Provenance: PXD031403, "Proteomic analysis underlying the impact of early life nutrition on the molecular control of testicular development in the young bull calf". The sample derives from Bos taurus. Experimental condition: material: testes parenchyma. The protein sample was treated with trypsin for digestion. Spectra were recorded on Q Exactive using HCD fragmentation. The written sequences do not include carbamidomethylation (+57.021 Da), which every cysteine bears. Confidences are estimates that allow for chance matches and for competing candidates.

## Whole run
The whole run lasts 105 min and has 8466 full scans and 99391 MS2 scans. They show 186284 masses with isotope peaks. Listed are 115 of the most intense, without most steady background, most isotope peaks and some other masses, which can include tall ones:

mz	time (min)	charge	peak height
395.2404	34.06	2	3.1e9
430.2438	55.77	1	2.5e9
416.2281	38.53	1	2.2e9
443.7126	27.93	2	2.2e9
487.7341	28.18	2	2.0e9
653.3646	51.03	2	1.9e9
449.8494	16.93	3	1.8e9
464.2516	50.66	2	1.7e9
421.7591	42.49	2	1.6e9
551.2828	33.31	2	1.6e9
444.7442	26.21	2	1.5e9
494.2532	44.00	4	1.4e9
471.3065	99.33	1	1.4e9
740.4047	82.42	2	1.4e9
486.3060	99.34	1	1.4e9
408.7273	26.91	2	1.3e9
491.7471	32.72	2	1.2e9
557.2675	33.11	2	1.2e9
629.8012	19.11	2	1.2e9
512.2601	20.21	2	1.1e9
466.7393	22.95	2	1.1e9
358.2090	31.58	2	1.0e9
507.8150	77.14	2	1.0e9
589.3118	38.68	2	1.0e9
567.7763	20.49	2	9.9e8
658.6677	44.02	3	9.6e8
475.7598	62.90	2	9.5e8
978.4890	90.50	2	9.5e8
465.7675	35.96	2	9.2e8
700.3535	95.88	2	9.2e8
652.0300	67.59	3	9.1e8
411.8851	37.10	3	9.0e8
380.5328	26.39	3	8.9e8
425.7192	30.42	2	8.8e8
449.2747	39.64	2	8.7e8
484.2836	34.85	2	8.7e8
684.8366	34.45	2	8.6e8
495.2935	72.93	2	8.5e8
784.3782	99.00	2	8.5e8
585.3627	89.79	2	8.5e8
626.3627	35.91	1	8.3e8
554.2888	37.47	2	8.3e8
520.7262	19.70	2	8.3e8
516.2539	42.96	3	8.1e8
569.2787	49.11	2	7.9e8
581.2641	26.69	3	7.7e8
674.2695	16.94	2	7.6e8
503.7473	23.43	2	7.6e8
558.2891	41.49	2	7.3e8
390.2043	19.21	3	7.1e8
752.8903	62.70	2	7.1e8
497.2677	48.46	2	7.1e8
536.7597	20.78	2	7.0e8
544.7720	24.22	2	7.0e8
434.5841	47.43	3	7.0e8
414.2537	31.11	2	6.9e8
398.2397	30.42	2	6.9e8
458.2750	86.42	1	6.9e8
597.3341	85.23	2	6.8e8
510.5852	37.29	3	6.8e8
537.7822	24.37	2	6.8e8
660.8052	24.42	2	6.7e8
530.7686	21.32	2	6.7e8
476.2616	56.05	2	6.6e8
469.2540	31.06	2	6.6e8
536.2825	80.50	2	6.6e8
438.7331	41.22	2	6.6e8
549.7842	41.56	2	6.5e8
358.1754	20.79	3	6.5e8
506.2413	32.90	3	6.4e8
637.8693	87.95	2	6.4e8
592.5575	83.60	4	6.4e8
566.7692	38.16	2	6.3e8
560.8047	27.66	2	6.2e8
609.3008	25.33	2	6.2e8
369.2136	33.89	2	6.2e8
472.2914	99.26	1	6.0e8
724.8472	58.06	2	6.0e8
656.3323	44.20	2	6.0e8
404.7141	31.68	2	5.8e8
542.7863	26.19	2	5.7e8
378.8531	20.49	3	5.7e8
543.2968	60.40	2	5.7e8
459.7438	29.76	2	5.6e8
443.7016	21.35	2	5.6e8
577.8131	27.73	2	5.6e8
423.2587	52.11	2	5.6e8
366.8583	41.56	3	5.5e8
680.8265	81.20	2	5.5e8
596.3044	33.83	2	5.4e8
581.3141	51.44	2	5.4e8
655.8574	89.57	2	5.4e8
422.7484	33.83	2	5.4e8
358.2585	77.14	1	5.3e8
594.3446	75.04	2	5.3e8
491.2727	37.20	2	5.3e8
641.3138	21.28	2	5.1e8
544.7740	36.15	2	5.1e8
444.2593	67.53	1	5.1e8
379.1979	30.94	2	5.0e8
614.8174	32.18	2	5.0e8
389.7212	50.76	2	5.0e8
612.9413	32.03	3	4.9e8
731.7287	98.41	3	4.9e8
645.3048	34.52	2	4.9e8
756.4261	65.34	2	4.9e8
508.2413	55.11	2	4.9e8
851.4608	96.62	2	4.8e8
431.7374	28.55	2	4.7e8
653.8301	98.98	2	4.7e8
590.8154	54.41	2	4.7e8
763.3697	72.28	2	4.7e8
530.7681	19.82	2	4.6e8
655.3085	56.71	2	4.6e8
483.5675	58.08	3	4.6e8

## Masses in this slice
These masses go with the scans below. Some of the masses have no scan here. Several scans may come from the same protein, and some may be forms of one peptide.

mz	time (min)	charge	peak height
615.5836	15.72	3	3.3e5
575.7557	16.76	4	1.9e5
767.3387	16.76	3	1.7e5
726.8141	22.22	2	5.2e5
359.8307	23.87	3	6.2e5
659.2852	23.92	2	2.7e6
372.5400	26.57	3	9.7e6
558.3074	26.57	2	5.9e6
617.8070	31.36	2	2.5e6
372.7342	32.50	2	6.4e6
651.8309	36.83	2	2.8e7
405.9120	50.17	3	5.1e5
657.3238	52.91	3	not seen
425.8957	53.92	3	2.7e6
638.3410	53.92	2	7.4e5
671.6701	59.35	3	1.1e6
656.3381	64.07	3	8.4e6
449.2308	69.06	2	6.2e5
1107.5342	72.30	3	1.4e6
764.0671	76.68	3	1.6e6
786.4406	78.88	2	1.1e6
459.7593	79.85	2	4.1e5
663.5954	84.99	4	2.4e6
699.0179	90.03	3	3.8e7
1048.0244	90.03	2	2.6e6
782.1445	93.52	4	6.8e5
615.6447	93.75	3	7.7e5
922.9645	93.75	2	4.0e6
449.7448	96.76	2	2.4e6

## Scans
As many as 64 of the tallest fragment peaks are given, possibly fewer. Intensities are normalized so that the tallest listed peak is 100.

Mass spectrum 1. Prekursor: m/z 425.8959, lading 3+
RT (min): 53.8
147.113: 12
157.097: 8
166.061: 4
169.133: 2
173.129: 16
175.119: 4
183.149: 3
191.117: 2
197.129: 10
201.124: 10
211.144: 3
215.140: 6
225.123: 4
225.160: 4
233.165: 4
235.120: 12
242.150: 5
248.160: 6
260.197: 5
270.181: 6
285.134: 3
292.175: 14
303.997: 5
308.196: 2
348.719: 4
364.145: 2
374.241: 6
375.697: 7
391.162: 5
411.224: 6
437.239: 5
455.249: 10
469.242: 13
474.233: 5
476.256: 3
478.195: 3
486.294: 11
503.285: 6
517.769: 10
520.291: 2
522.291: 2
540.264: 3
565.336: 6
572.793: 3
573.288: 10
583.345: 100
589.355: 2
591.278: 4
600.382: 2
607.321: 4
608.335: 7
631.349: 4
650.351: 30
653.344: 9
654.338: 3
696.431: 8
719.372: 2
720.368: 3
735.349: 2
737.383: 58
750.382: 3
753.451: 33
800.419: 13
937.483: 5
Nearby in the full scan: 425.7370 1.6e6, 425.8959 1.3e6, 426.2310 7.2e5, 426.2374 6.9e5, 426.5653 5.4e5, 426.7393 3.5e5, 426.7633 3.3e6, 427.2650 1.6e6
Interpreted peaks:
| m/z | ion |
|---|---|
| 147.11 | y1 |
| 248.16 | y2 |
| 411.22 | y3 |
| 540.26 | y4 |
| 653.34 | y5 |
| 800.42 | y6 |
| 937.48 | y7 |
| 469.24 | y7++ |
| 517.77 | y8++ |
| 242.15 | b2 |
| 476.26 | b4 |
| 572.79 | y9-H2O++ |
| 573.29 | y9-NH3++ |
| 225.12 | b2-NH3 |
Hits:
#1 IQPHFLEYTK (confidence 0.99)
Source protein: a variant or close relative of Major histocompatibility complex, class II, DR beta 3 (HLA-DRB3, A1L5C7)

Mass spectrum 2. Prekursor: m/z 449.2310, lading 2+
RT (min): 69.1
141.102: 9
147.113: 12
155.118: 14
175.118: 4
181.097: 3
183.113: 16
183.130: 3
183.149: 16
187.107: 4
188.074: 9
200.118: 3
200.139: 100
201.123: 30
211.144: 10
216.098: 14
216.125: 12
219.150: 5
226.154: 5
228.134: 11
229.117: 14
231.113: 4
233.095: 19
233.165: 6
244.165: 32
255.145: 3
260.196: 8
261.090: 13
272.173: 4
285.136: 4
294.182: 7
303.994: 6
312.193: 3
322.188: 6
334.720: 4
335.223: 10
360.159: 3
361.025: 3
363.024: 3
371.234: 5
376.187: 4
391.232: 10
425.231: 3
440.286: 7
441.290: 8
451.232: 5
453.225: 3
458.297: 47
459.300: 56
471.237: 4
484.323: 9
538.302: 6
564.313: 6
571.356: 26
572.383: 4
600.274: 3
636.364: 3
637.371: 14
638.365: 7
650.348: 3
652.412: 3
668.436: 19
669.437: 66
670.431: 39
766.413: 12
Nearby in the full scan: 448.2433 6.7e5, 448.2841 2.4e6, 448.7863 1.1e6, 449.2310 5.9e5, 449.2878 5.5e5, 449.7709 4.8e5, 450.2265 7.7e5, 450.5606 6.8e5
Interpreted peaks:
| m/z | ion |
|---|---|
| 147.11 | y1 |
| 244.17 | y2 |
| 391.23 | y3 |
| 538.30 | y4 |
| 637.37 | y5 |
| 766.41 | y6 |
| 261.09 | b2 |
| 360.16 | b3 |
| 226.15 | y2-H2O |
| 233.10 | a2 |
Hits:
#1 MEVFFPK (confidence 0.90)
Source protein: SERPINA10 protein (SERPINA10, A5PJ69)
Probable co-eluting peptide: HFSVEGQLEFR, 3+, precursor 450.23. Ions: y1 175.12, b2 285.14, y2 322.19, y3 451.23, b4 471.24, y4 564.31, b5 600.27

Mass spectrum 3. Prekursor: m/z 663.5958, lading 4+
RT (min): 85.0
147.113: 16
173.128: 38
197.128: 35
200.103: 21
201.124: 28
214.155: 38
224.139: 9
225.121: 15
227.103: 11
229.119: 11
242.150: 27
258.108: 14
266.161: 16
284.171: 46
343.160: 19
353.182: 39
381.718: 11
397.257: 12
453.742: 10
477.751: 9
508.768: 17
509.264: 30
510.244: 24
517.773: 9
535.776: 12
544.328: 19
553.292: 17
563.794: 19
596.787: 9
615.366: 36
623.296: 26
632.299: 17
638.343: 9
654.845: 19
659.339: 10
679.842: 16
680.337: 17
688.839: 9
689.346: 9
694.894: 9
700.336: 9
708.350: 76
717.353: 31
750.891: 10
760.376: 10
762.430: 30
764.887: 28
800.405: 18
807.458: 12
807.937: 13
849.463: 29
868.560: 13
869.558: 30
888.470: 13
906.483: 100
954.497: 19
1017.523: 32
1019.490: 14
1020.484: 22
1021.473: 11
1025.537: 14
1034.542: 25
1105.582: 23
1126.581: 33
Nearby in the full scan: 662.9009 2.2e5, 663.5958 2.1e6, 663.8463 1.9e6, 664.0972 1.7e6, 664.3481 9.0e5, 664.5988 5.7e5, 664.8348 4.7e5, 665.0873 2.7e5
Interpreted peaks:
| m/z | ion |
|---|---|
| 147.11 | y1 |
| 284.17 | y2 |
| 397.26 | y3 |
| 544.33 | y4 |
| 615.37 | y5 |
| 762.43 | y6 |
| 381.72 | y6++ |
| 849.46 | y7 |
| 906.48 | y8 |
| 453.74 | y8++ |
| 1034.54 | y9 |
| 517.77 | y9++ |
| 1105.58 | y10 |
| 553.29 | y10++ |
| 638.34 | y12++ |
| 694.89 | y13++ |
| 807.94 | y15++ |
| 242.15 | b2 |
| 632.30 | b11++ |
| 688.84 | b12++ |
| 717.35 | b13++ |
| 266.16 | y2-H2O |
| 888.47 | y8-H2O |
| 1017.52 | y9-NH3 |
| 508.77 | y9-H2O++ |
| 509.26 | y9-NH3++ |
| 750.89 | y14-NH3++ |
| 224.14 | b2-H2O |
| 225.12 | b2-NH3 |
| 353.18 | b3-NH3 |
| 1019.49 | b9-H2O |
| 1020.48 | b9-NH3 |
| 510.24 | b9-H2O++ |
| 623.30 | b11-H2O++ |
| 679.84 | b12-H2O++ |
| 680.34 | b12-NH3++ |
| 708.35 | b13-H2O++ |
| 764.89 | b14-H2O++ |
| 800.41 | b15-H2O++ |
| 214.16 | a2 |
| 659.34 | parent-NH3++++ |
| 200.10 | AQ internal |
| 227.10 | PE internal |
| 258.11 | QE internal |
| 689.35 | b12++ 13C |
Hits:
#1 QLQESLSHNPELGLAQGSFAFIHK (confidence 0.99)
Source protein: SERPINA10 protein (SERPINA10, A5PJ69)
Probable co-eluting peptide: TVTAM[Oxidation]DVVYALK, 2+, precursor 663.85. Ions: b2 201.12, y7 807.46, y8 954.50, y9 1025.54, y10 1126.58

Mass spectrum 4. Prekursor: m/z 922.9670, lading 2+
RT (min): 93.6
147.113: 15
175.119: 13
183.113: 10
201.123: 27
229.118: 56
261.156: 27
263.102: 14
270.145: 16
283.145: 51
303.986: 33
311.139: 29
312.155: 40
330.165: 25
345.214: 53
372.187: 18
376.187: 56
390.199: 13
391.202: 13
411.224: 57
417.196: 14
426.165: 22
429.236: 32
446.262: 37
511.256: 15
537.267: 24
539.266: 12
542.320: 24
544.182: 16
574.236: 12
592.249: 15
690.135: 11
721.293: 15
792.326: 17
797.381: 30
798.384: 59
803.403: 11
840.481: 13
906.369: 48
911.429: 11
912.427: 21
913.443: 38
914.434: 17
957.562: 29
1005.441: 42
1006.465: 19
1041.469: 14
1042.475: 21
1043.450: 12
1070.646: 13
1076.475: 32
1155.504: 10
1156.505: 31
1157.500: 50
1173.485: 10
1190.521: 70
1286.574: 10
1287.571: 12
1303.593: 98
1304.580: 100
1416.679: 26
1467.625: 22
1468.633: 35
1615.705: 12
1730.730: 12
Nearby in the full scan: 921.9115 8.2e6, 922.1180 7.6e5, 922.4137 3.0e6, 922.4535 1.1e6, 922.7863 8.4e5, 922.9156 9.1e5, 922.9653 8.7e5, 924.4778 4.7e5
Interpreted peaks:
| m/z | ion |
|---|---|
| 175.12 | y1 |
| 592.25 | y4 |
| 721.29 | y5 |
| 792.33 | y6 |
| 906.37 | y7 |
| 1005.44 | y8 |
| 1076.48 | y9 |
| 1190.52 | y10 |
| 1303.59 | y11 |
| 1416.68 | y12 |
| 229.12 | b2 |
| 330.17 | b3 |
| 429.24 | b4 |
| 542.32 | b5 |
| 840.48 | b8 |
| 574.24 | y4-H2O |
| 1173.49 | y10-NH3 |
| 1286.57 | y11-NH3 |
| 312.16 | b3-H2O |
| 411.22 | b4-H2O |
| 201.12 | a2 |
| 1287.57 | y11-NH3 13C |
Hits:
#1 DLTVILNAVNAECQER (confidence 0.99)
Source protein: ATP-dependent RNA helicase (DDX31, A0AAA9RRF7)

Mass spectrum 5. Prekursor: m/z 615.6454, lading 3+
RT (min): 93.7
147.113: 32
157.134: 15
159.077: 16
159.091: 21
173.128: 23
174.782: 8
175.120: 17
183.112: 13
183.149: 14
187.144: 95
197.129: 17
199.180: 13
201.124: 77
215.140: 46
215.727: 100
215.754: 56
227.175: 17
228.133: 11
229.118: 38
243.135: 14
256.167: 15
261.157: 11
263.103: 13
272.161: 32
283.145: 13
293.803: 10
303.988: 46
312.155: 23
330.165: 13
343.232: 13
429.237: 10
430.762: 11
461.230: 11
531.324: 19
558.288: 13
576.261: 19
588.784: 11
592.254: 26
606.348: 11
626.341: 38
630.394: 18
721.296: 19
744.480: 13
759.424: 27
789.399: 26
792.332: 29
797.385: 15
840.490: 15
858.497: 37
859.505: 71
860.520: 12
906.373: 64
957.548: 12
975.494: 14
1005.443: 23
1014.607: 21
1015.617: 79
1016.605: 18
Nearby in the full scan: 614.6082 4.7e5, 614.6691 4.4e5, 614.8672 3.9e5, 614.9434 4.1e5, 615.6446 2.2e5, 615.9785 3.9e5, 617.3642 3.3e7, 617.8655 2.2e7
Same neutral mass as scan 4, in a different charge state and at about the same time. Recurring here: scan 4's b4, b8, y1, y4, y5, y6, y7 and y8.
Interpreted peaks:
| m/z | ion |
|---|---|
| 175.12 | y1 |
| 592.25 | y4 |
| 721.30 | y5 |
| 792.33 | y6 |
| 906.37 | y7 |
| 1005.44 | y8 |
| 229.12 | b2 |
| 330.17 | b3 |
| 429.24 | b4 |
| 840.49 | b8 |
| 312.16 | b3-H2O |
| 201.12 | a2 |
Hits:
#1 DLTVILNAVNAECQER (confidence 0.99)
Source protein: ATP-dependent RNA helicase (DDX31, A0AAA9RRF7)

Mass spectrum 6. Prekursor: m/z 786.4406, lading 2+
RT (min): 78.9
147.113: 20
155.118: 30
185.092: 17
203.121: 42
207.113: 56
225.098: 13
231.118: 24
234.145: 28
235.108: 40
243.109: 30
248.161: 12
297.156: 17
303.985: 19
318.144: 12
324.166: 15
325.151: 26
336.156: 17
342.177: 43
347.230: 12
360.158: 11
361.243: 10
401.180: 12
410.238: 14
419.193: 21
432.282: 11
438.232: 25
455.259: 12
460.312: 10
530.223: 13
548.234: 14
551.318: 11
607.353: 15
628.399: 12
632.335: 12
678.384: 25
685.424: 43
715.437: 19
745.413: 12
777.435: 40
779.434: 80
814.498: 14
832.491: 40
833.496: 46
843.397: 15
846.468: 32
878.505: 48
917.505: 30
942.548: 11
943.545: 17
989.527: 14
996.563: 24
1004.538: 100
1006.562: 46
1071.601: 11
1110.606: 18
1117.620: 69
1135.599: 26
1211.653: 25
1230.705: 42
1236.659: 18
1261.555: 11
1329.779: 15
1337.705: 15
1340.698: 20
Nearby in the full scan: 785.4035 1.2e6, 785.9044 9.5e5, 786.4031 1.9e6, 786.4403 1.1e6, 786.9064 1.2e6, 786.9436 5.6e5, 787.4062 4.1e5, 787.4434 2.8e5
Interpreted peaks:
| m/z | ion |
|---|---|
| 632.34 | y6 |
| 745.41 | y7 |
| 846.47 | y8 |
| 917.51 | y9 |
| 1004.54 | y10 |
| 1117.62 | y11 |
| 1230.71 | y12 |
| 1329.78 | y13 |
| 243.11 | b2 |
| 342.18 | b3 |
| 455.26 | b4 |
| 225.10 | b2-H2O |
| 324.17 | b3-H2O |
| 325.15 | b3-NH3 |
| 438.23 | b4-NH3 |
| 551.32 | b5-NH3 |
| 777.44 | parent-H2O++ |
Hits:
#1 QNVLLSATLTEGVAR (confidence 0.99)
Source protein: ATP-dependent RNA helicase (DDX31, A0AAA9RRF7)
Probable co-eluting peptide: SFTTEQVTAM[Oxidation]LLSK, 2+, precursor 786.40. Ions: y1 147.11, y2 234.15, b2 235.11, b3 336.16, y3 347.23, y4 460.31, y6 678.38, y7 779.43, y8 878.51, y9 1006.56, y10 1135.60, y12 1337.71

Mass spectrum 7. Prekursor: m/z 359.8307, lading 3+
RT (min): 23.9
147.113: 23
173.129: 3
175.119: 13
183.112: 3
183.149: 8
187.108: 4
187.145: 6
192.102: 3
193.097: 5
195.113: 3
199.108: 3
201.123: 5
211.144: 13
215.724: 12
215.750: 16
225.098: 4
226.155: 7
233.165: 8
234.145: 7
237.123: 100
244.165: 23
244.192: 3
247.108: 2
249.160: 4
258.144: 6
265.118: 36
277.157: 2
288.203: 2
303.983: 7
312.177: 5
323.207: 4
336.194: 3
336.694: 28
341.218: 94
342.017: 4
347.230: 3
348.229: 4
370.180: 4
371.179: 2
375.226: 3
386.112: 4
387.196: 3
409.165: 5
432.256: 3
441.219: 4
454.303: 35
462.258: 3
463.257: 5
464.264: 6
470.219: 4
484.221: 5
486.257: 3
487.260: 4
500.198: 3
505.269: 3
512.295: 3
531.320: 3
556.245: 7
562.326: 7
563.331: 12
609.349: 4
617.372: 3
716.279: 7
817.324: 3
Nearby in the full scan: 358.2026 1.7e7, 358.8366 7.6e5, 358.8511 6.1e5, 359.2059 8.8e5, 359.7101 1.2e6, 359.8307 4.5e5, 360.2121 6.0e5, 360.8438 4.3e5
Interpreted peaks:
| m/z | ion |
|---|---|
| 175.12 | y1 |
| 312.18 | y2 |
| 441.22 | y3 |
| 556.25 | y4 |
| 716.28 | y5 |
| 817.32 | y6 |
| 409.17 | y6++ |
| 233.17 | a2 |
Hits:
#1 FLTCDEHR (confidence 0.90)
Source protein: Inositol 1,4,5-trisphosphate-gated calcium channel ITPR1 (ITPR1, Q9TU34)

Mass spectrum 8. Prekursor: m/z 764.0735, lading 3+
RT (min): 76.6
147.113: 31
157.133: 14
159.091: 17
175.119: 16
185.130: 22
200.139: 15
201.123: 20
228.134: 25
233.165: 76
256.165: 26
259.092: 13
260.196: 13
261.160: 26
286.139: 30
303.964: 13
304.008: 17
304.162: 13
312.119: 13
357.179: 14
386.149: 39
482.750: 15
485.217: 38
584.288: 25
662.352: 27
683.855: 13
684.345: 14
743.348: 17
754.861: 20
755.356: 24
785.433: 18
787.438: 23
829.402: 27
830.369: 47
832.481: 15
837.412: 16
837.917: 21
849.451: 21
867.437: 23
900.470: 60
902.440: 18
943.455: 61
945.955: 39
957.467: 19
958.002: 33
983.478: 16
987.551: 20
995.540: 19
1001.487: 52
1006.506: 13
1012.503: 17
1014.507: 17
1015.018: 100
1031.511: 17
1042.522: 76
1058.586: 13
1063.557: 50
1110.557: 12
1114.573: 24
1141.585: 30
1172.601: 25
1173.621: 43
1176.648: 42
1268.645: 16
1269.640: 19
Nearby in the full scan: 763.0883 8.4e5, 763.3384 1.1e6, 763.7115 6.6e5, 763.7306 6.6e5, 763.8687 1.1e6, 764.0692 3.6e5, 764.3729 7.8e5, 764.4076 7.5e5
Interpreted peaks:
| m/z | ion |
|---|---|
| 147.11 | y1 |
| 260.20 | y2 |
| 829.40 | y7 |
| 1001.49 | y9 |
| 1114.57 | y10 |
| 185.13 | b2 |
| 256.17 | b3 |
| 867.44 | b8 |
| 482.75 | b9++ |
| 1063.56 | b10 |
| 1176.65 | b11 |
| 983.48 | y9-H2O |
| 157.13 | a2 |
Hits:
#1 ALAFHPTEPVLITASEDHTLK (confidence 0.99)
Source protein: Striatin (STRN, A0A3Q1MGW7)
Probable co-eluting peptide: CPQVVISFYEER, 2+, precursor 763.87. Ions: y1 175.12, y2 304.16, b3 386.15, b4 485.22, b5 584.29, y6 830.37, y7 943.46, y8 1042.52, y9 1141.59, y10 1269.64

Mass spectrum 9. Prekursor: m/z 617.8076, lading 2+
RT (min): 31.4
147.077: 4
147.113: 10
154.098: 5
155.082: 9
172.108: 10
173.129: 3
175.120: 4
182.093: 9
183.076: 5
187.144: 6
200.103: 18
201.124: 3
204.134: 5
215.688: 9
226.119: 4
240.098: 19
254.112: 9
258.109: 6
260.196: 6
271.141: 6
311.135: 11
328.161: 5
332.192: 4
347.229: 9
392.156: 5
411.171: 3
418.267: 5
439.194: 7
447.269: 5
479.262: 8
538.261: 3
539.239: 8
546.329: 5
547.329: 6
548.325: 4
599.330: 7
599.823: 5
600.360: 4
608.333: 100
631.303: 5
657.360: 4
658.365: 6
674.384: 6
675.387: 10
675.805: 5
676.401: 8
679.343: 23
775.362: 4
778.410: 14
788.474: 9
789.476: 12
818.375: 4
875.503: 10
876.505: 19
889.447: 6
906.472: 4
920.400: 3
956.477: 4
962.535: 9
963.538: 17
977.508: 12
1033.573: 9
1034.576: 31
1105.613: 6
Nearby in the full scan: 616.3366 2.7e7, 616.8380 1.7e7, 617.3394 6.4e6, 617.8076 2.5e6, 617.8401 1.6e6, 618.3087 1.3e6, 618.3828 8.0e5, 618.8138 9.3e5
Interpreted peaks:
| m/z | ion |
|---|---|
| 147.11 | y1 |
| 204.13 | y2 |
| 332.19 | y3 |
| 479.26 | y4 |
| 679.34 | y6 |
| 778.41 | y7 |
| 906.47 | y8 |
| 977.51 | y9 |
| 258.11 | b2 |
| 889.45 | y8-NH3 |
| 240.10 | b2-H2O |
| 311.14 | b3-H2O |
| 439.19 | b4-H2O |
| 538.26 | b5-H2O |
| 328.16 | QAQ internal |
Hits:
#1 EQAQVAEFQGK (confidence 0.99)
Source protein: Bone marrow stromal antigen 2 type A-1 (bst-2A1, J7M5G6)
Probable co-eluting peptide: QAASSLQQASLK, 2+, precursor 616.33. Ions: b2 200.10, y2 260.20, b3 271.14, y3 347.23, y4 418.27, y5 546.33, y6 674.38

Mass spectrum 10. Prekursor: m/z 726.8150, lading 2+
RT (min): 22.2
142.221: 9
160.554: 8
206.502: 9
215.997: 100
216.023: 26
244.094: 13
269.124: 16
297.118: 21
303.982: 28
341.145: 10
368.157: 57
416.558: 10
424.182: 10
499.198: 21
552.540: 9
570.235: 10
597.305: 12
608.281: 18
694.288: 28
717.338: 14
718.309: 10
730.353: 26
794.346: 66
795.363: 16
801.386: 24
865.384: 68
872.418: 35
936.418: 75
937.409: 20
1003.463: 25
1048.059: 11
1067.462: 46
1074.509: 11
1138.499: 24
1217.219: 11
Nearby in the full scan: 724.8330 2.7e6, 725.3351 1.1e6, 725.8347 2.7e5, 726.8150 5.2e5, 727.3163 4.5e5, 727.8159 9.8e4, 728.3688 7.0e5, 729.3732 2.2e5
Interpreted peaks:
| m/z | ion |
|---|---|
| 608.28 | y5 |
| 794.35 | y7 |
| 865.38 | y8 |
| 936.42 | y9 |
| 1067.46 | y10 |
| 1138.50 | y11 |
| 244.09 | b3 |
| 730.35 | y7-CH4SO |
| 801.39 | y8-CH4SO |
| 872.42 | y9-CH4SO |
| 1003.46 | y10-CH4SO |
| 297.12 | b4-H2O |
| 368.16 | b5-H2O |
| 499.20 | b6-H2O |
| 570.24 | b7-H2O |
| 718.31 | parent-NH3++ |
Hits:
#1 EGGAAMAAGESM[Oxidation]AQR (confidence 0.99)
Source protein: Oligoribonuclease, mitochondrial (REXO2, A2VE52)

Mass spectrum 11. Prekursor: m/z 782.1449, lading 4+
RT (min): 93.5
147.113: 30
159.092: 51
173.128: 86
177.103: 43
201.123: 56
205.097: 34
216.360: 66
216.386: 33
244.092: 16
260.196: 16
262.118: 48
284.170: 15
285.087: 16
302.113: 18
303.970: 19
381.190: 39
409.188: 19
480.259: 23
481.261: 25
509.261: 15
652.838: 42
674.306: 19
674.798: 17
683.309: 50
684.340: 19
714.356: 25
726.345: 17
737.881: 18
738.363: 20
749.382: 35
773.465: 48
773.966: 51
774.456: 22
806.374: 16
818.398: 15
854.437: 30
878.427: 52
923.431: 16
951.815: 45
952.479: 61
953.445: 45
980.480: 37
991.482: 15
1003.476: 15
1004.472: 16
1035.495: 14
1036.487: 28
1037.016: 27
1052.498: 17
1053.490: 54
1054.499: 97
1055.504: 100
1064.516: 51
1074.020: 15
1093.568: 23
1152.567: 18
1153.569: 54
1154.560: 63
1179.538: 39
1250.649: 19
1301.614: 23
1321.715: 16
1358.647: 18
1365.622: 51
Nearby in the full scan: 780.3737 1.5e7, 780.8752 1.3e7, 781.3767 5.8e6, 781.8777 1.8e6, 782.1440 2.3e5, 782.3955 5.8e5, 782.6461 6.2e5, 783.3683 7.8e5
Interpreted peaks:
| m/z | ion |
|---|---|
| 147.11 | y1 |
| 284.17 | y2 |
| 684.34 | y5 |
| 854.44 | y7 |
| 1250.65 | y11 |
| 737.88 | y13++ |
| 980.48 | y17++ |
| 1037.02 | y18++ |
| 1093.57 | y19++ |
| 951.82 | y25+++ |
| 726.35 | b7 |
| 1035.50 | b10-H2O |
| 1036.49 | b10-NH3 |
| 159.09 | imm(W) |
Hits:
#1 ASNPVEQDVLIDEQLHSPEGLAVDWVHK (confidence 0.90)
Source protein: Low-density lipoprotein receptor-related protein 8 (LRP8, F6PYA5)

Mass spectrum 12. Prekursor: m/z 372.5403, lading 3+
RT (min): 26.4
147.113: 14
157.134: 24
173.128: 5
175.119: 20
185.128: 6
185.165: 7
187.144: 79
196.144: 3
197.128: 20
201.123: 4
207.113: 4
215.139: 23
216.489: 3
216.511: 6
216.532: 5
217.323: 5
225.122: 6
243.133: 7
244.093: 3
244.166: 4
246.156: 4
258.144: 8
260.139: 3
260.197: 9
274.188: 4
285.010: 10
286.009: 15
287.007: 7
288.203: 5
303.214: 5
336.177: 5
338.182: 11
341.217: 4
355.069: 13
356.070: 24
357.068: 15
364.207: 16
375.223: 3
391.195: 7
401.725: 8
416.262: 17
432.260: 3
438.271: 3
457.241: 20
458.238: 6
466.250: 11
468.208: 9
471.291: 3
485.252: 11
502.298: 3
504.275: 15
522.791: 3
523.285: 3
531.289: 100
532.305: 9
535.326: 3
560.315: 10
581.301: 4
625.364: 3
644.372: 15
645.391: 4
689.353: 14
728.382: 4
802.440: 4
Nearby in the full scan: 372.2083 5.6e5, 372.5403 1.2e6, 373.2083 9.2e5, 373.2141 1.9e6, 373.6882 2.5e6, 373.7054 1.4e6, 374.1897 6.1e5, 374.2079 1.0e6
Interpreted peaks:
| m/z | ion |
|---|---|
| 147.11 | y1 |
| 303.21 | y2 |
| 432.26 | y3 |
| 560.32 | y4 |
| 689.35 | y5 |
| 802.44 | y6 |
| 401.73 | y6++ |
| 466.25 | y7++ |
| 522.79 | y8++ |
| 185.13 | b2 |
| 485.25 | b8++ |
| 336.18 | y5-H2O++ |
| 457.24 | y7-H2O++ |
| 157.13 | a2 |
Hits:
#1 ALELEQERK (confidence 0.99)
Source protein: Moesin (MSN, Q2HJ49)

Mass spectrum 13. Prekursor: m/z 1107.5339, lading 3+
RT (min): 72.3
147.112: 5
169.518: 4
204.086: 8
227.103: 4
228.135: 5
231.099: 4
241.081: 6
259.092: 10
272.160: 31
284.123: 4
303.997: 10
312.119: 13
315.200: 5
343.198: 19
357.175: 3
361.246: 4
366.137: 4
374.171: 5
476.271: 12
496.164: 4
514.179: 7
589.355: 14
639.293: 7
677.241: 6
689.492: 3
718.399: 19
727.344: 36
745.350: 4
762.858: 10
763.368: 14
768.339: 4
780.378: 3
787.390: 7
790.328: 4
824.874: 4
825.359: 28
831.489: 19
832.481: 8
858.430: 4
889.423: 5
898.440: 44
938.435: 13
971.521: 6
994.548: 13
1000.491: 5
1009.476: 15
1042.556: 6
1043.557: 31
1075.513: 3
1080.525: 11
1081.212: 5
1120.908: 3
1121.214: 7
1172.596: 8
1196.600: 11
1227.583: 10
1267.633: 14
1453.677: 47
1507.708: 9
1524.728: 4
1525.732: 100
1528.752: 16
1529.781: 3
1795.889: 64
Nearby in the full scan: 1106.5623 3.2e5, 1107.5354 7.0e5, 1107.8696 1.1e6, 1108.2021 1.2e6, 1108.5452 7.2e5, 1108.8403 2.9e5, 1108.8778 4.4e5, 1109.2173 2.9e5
Interpreted peaks: -
Hits: no reliable match

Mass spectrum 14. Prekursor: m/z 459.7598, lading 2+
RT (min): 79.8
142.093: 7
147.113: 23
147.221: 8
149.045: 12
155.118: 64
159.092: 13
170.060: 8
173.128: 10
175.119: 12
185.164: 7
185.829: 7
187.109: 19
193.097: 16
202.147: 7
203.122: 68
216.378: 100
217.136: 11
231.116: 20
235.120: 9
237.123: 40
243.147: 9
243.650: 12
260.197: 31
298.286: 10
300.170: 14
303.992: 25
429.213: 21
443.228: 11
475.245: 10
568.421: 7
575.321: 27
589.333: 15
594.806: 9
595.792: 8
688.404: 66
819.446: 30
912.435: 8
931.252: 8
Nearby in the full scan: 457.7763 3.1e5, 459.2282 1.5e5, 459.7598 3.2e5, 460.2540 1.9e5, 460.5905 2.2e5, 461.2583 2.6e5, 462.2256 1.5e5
Interpreted peaks:
| m/z | ion |
|---|---|
| 147.11 | y1 |
| 260.20 | y2 |
| 575.32 | y4 |
| 688.40 | y5 |
| 819.45 | y6 |
| 231.12 | b2 |
| 203.12 | a2 |
| 429.21 | IWE internal |
| 159.09 | imm(W) |
Hits:
#1 VMIWELK (confidence 0.98)
Source protein: WD repeat-containing protein 11 (WDR11, A0AAA9TZ92)

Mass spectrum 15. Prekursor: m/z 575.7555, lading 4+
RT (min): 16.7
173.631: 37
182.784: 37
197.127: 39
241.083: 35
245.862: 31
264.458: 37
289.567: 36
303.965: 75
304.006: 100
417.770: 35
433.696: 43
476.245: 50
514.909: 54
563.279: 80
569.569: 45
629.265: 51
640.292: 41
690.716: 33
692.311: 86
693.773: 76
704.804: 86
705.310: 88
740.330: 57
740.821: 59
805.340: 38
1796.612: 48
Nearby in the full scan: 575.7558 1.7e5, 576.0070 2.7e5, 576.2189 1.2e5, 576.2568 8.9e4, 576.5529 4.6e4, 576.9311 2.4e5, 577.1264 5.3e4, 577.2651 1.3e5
Interpreted peaks:
| m/z | ion |
|---|---|
| 476.25 | y5 |
| 563.28 | y6 |
| 692.31 | y7 |
| 640.29 | b12++ |
| 704.80 | b13++ |
| 740.33 | b14++ |
| 705.31 | b13++ 13C |
Hits:
#1 LNPHRESDGASDEAEESGSQGK (confidence 0.90)
Source protein: Protein phosphatase 1B (PPM1B, O62830)

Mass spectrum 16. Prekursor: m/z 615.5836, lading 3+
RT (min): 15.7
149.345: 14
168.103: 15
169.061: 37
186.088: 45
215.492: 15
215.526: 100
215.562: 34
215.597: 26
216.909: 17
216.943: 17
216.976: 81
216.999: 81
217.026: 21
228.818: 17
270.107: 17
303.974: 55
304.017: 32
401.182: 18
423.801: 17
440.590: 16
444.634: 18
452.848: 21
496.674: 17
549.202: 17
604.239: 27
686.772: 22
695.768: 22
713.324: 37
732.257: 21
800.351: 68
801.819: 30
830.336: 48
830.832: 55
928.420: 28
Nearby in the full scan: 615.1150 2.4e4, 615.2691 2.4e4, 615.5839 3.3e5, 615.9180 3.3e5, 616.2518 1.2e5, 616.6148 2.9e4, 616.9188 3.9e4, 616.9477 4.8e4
Interpreted peaks:
| m/z | ion |
|---|---|
| 713.32 | y6 |
| 800.35 | y7 |
| 928.42 | y9 |
| 695.77 | y13++ |
| 801.82 | y15++ |
| 830.34 | y16++ |
| 186.09 | b2 |
| 686.77 | y13-H2O++ |
| 169.06 | b2-NH3 |
| 270.11 | GPD internal |
| 830.83 | y16++ 13C |
Hits:
#1 GQGPDEAM[Oxidation]DGASGENEHK (confidence 0.90)
Source protein: Inositol 1,4,5-trisphosphate-gated calcium channel ITPR1 (ITPR1, Q9TU34)

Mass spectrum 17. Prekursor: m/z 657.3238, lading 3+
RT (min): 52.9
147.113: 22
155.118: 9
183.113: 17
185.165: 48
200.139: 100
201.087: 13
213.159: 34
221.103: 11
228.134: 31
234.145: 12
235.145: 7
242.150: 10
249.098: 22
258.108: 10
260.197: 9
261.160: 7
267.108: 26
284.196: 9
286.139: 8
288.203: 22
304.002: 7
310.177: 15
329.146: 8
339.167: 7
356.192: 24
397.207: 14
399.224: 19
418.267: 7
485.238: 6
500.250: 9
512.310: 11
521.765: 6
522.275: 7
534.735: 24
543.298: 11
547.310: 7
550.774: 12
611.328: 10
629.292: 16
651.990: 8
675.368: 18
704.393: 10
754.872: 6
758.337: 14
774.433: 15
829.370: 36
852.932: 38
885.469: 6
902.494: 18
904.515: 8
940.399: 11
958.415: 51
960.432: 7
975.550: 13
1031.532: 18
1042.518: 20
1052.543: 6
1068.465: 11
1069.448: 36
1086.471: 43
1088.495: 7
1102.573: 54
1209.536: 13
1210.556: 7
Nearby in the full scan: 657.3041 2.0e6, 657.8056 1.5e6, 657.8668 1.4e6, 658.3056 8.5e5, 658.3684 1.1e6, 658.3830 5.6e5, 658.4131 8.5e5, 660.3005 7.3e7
Interpreted peaks: -
Hits: unidentified
Some peaks fit a peptide that may have been co-isolated: VLAEQVQESLAK, 2+, precursor 657.87. Ions: y1 147.11, b2 213.16, b3 284.20, y4 418.27, y5 547.31, y6 675.37, y7 774.43, y8 902.49, y9 1031.53, y10 1102.57

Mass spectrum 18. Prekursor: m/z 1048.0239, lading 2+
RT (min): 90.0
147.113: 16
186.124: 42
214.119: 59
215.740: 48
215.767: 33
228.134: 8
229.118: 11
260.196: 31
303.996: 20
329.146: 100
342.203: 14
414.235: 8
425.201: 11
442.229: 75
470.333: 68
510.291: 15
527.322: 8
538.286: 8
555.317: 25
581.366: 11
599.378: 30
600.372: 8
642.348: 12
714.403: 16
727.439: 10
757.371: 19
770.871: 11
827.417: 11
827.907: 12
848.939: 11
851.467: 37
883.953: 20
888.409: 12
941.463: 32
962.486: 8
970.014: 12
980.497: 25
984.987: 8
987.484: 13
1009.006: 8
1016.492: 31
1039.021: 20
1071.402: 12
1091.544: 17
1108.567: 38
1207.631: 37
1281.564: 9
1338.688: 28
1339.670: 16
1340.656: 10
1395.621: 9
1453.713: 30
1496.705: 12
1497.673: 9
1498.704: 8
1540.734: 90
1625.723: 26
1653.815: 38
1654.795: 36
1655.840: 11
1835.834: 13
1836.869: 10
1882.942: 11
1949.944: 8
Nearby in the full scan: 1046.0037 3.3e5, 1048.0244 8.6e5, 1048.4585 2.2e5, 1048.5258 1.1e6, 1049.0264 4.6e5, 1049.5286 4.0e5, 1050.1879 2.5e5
Interpreted peaks:
| m/z | ion |
|---|---|
| 147.11 | y1 |
| 260.20 | y2 |
| 470.33 | y4 |
| 599.38 | y5 |
| 714.40 | y6 |
| 851.47 | y7 |
| 980.50 | y8 |
| 1108.57 | y9 |
| 1207.63 | y10 |
| 1338.69 | y11 |
| 1453.71 | y12 |
| 1540.73 | y13 |
| 770.87 | y13++ |
| 1653.82 | y14 |
| 827.42 | y14++ |
| 883.95 | y15++ |
| 941.46 | y16++ |
| 214.12 | b2 |
| 329.15 | b3 |
| 442.23 | b4 |
| 555.32 | b5 |
| 642.35 | b6 |
| 757.37 | b7 |
| 888.41 | b8 |
| 987.48 | b9 |
| 1625.72 | b14 |
| 1835.83 | b16 |
| 581.37 | y5-H2O |
| 962.49 | y8-H2O |
| 1091.54 | y9-NH3 |
| 425.20 | b4-NH3 |
| 538.29 | b5-NH3 |
| 186.12 | a2 |
| 414.24 | a4 |
| 527.32 | a5 |
| 1039.02 | parent-H2O++ |
| 228.13 | VQ internal |
| 229.12 | DL internal |
| 342.20 | DLL internal |
Hits:
#1 NVDLLSDMVQEHDEPILK (confidence 0.99)
Source protein: Nucleosome assembly protein 1-like 1 (NAP1L1, A6H767)

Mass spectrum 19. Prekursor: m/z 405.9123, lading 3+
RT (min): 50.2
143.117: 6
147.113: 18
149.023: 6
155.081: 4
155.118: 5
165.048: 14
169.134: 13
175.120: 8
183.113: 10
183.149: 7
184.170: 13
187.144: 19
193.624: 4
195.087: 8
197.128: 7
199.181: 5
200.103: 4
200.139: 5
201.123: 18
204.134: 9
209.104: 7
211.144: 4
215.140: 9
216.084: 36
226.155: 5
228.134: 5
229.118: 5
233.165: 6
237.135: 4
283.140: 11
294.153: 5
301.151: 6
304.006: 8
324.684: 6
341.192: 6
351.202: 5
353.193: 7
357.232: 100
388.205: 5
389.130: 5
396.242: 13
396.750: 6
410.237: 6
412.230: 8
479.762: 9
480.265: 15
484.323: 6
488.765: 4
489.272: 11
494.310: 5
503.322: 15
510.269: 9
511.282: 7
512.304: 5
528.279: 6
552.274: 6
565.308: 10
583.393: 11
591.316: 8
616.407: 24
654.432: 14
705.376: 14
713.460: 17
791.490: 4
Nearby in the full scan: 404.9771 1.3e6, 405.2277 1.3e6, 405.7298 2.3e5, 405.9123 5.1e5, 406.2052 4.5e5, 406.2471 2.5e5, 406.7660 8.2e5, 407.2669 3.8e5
Interpreted peaks:
| m/z | ion |
|---|---|
| 175.12 | y1 |
| 484.32 | y4 |
| 583.39 | y5 |
| 654.43 | y6 |
| 791.49 | y7 |
| 396.24 | y7++ |
| 494.31 | y9++ |
| 229.12 | b2 |
| 512.30 | b10-H2O++ |
| 201.12 | a2 |
Hits:
#1 VEPVHAVVLPR (confidence 0.90)
Source protein: Zinc finger CCCH-type with G patch domain-containing protein (ZGPAT, Q17QX2)

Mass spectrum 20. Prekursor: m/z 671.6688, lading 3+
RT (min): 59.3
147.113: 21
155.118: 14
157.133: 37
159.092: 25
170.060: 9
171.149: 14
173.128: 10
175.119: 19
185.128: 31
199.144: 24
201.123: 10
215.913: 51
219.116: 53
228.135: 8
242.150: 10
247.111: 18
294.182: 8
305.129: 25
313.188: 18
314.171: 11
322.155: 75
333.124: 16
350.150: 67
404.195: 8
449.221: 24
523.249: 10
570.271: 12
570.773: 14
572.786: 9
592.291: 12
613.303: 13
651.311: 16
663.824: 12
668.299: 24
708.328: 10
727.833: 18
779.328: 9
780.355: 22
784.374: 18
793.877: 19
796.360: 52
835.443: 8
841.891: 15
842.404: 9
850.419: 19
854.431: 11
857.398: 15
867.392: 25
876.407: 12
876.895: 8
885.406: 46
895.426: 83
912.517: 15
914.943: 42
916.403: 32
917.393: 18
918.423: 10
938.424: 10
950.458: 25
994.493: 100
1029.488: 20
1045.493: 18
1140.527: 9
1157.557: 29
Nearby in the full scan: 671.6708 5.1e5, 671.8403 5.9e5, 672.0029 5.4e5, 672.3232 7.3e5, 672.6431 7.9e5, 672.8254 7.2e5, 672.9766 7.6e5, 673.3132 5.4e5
Interpreted peaks:
| m/z | ion |
|---|---|
| 147.11 | y1 |
| 592.29 | y6 |
| 780.36 | y8 |
| 867.39 | y9 |
| 938.42 | y10 |
| 793.88 | y15++ |
| 850.42 | y16++ |
| 914.94 | y17++ |
| 950.46 | y18++ |
| 185.13 | b2 |
| 314.17 | b3 |
| 912.52 | b8 |
| 157.13 | a2 |
Hits:
#1 LAEILRSEYASGMETGGTK (confidence 0.99)
Source protein: ATP-dependent RNA helicase (DDX31, A0AAA9RRF7)

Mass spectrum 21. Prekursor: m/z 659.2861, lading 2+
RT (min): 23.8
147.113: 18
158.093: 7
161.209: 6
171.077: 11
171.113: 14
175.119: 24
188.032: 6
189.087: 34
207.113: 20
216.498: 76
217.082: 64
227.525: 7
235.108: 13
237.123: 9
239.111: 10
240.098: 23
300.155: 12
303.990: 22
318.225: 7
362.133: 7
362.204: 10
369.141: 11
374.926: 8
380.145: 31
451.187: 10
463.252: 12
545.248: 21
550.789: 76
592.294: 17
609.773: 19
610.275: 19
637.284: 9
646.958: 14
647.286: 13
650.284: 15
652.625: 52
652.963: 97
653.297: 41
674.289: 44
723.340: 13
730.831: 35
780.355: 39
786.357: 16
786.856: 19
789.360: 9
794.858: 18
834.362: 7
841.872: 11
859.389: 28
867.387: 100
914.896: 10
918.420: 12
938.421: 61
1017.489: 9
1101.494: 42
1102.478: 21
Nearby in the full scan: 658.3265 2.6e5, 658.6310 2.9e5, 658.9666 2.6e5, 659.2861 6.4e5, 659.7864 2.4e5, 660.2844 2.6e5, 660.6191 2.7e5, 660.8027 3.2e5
Compared with scan 20, the neutral mass is about 695.43 Da lighter. Recurring here: that scan's y1, y6, y8, y9 and y10.
Interpreted peaks:
| m/z | ion |
|---|---|
| 147.11 | y1 |
| 362.20 | y4 |
| 463.25 | y5 |
| 592.29 | y6 |
| 723.34 | y7 |
| 780.36 | y8 |
| 867.39 | y9 |
| 938.42 | y10 |
| 1101.49 | y11 |
| 217.08 | b2 |
| 380.15 | b3 |
| 451.19 | b4 |
| 362.13 | b3-H2O |
| 189.09 | a2 |
| 650.28 | parent-H2O++ |
Hits:
#1 SEYASGMETGGTK (confidence 0.99)
Source protein: ATP-dependent RNA helicase (DDX31, A0AAA9RRF7)

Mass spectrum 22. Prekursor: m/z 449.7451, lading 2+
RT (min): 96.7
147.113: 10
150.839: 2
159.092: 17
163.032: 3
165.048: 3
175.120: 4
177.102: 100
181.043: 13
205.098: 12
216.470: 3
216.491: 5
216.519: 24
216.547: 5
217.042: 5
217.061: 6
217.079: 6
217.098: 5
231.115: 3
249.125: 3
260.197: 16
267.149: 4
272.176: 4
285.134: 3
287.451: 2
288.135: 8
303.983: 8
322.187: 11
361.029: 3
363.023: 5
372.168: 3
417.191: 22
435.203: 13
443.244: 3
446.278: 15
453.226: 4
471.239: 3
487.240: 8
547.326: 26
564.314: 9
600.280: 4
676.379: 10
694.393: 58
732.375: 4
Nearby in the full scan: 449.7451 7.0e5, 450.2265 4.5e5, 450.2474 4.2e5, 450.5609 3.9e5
Interpreted peaks:
| m/z | ion |
|---|---|
| 147.11 | y1 |
| 260.20 | y2 |
| 446.28 | y3 |
| 547.33 | y4 |
| 694.39 | y5 |
| 205.10 | b2 |
| 676.38 | y5-H2O |
| 435.20 | b4-H2O |
| 177.10 | a2 |
| 231.12 | FT-H2O internal |
| 249.13 | FT internal |
| 288.14 | TW internal |
| 159.09 | imm(W) |
Hits:
#1 GFFTWLK (confidence 0.99)
Source protein: Moesin (MSN, Q2HJ49)
Probable co-eluting peptide: HFSVEGQLEFR, 3+, precursor 450.23. Ions: y1 175.12, b2 285.13, y2 322.19, b3 372.17, b4 471.24, y4 564.31, b5 600.28

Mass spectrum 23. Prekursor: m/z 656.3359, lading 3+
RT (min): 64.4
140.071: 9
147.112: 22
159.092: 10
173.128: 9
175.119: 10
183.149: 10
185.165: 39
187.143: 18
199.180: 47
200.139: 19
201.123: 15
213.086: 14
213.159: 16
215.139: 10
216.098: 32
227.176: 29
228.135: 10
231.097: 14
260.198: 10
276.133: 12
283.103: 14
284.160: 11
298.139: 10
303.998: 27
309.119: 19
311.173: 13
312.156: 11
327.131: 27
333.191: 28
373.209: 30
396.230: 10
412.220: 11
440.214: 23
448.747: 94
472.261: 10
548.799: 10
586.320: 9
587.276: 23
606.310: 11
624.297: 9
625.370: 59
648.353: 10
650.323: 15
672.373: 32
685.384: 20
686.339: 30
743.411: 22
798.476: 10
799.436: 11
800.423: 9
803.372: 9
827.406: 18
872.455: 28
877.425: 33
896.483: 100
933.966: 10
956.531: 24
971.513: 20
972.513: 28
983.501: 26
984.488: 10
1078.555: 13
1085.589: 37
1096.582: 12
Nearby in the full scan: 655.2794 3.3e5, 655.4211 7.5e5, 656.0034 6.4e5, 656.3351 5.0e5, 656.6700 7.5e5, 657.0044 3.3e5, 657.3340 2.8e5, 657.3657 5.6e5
Interpreted peaks: -
Hits: not identified
Some peaks fit a peptide that may have been co-isolated: LLEGTIVNVPEK, 2+, precursor 656.38. Ions: y1 147.11, b2 227.18, y3 373.21, y5 586.32, y6 685.38, y7 798.48, y10 1085.59

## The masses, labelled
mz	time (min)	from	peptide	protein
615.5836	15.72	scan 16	GQGPDEAM[Oxidation]DGASGENEHK	ITPR1
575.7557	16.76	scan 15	LNPHRESDGASDEAEESGSQGK	PPM1B
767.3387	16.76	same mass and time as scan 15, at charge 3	LNPHRESDGASDEAEESGSQGK	PPM1B
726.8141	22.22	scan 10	EGGAAMAAGESM[Oxidation]AQR	REXO2
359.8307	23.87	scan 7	FLTCDEHR	ITPR1
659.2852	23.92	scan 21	SEYASGMETGGTK	DDX31
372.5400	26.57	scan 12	ALELEQERK	MSN
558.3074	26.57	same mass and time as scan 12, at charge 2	ALELEQERK	MSN
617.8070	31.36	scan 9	EQAQVAEFQGK	bst-2A1
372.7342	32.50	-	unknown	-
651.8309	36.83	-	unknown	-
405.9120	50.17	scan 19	VEPVHAVVLPR	ZGPAT
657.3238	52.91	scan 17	unknown	-
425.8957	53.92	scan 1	IQPHFLEYTK	a variant or close relative of HLA-DRB3
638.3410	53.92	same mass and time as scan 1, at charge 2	IQPHFLEYTK	a variant or close relative of HLA-DRB3
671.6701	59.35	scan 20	LAEILRSEYASGMETGGTK	DDX31
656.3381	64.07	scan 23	unknown	-
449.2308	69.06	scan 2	MEVFFPK	SERPINA10
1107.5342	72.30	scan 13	unknown	-
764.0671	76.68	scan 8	ALAFHPTEPVLITASEDHTLK	STRN
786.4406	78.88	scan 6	QNVLLSATLTEGVAR	DDX31
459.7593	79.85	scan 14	VMIWELK	WDR11
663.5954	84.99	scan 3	QLQESLSHNPELGLAQGSFAFIHK	SERPINA10
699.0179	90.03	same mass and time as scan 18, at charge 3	NVDLLSDMVQEHDEPILK	NAP1L1
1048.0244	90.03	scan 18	NVDLLSDMVQEHDEPILK	NAP1L1
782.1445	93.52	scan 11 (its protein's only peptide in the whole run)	ASNPVEQDVLIDEQLHSPEGLAVDWVHK	LRP8 (rests on one peptide)
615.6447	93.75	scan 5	DLTVILNAVNAECQER	DDX31
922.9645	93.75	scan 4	DLTVILNAVNAECQER	DDX31
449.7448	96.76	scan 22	GFFTWLK	MSN

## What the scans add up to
- Scans 2 and 3: 2 peptides of SERPINA10 protein (SERPINA10, A5PJ69). These scans cover residues 155-178 and 341-347 of its 452 residues.
- Scans 4, 5, 6, 20 and 21: 4 peptides of ATP-dependent RNA helicase (DDX31, A0AAA9RRF7). These scans cover residues 303-333 and 686-704 of its 736 residues.
- Scans 7 and 16: 2 peptides of Inositol 1,4,5-trisphosphate-gated calcium channel ITPR1 (ITPR1, Q9TU34). These scans cover residues 250-257 and 1136-1153 of its 2709 residues.
- Scans 12 and 22: 2 peptides of Moesin (MSN, Q2HJ49). These scans cover residues 54-60 and 372-380 of its 577 residues.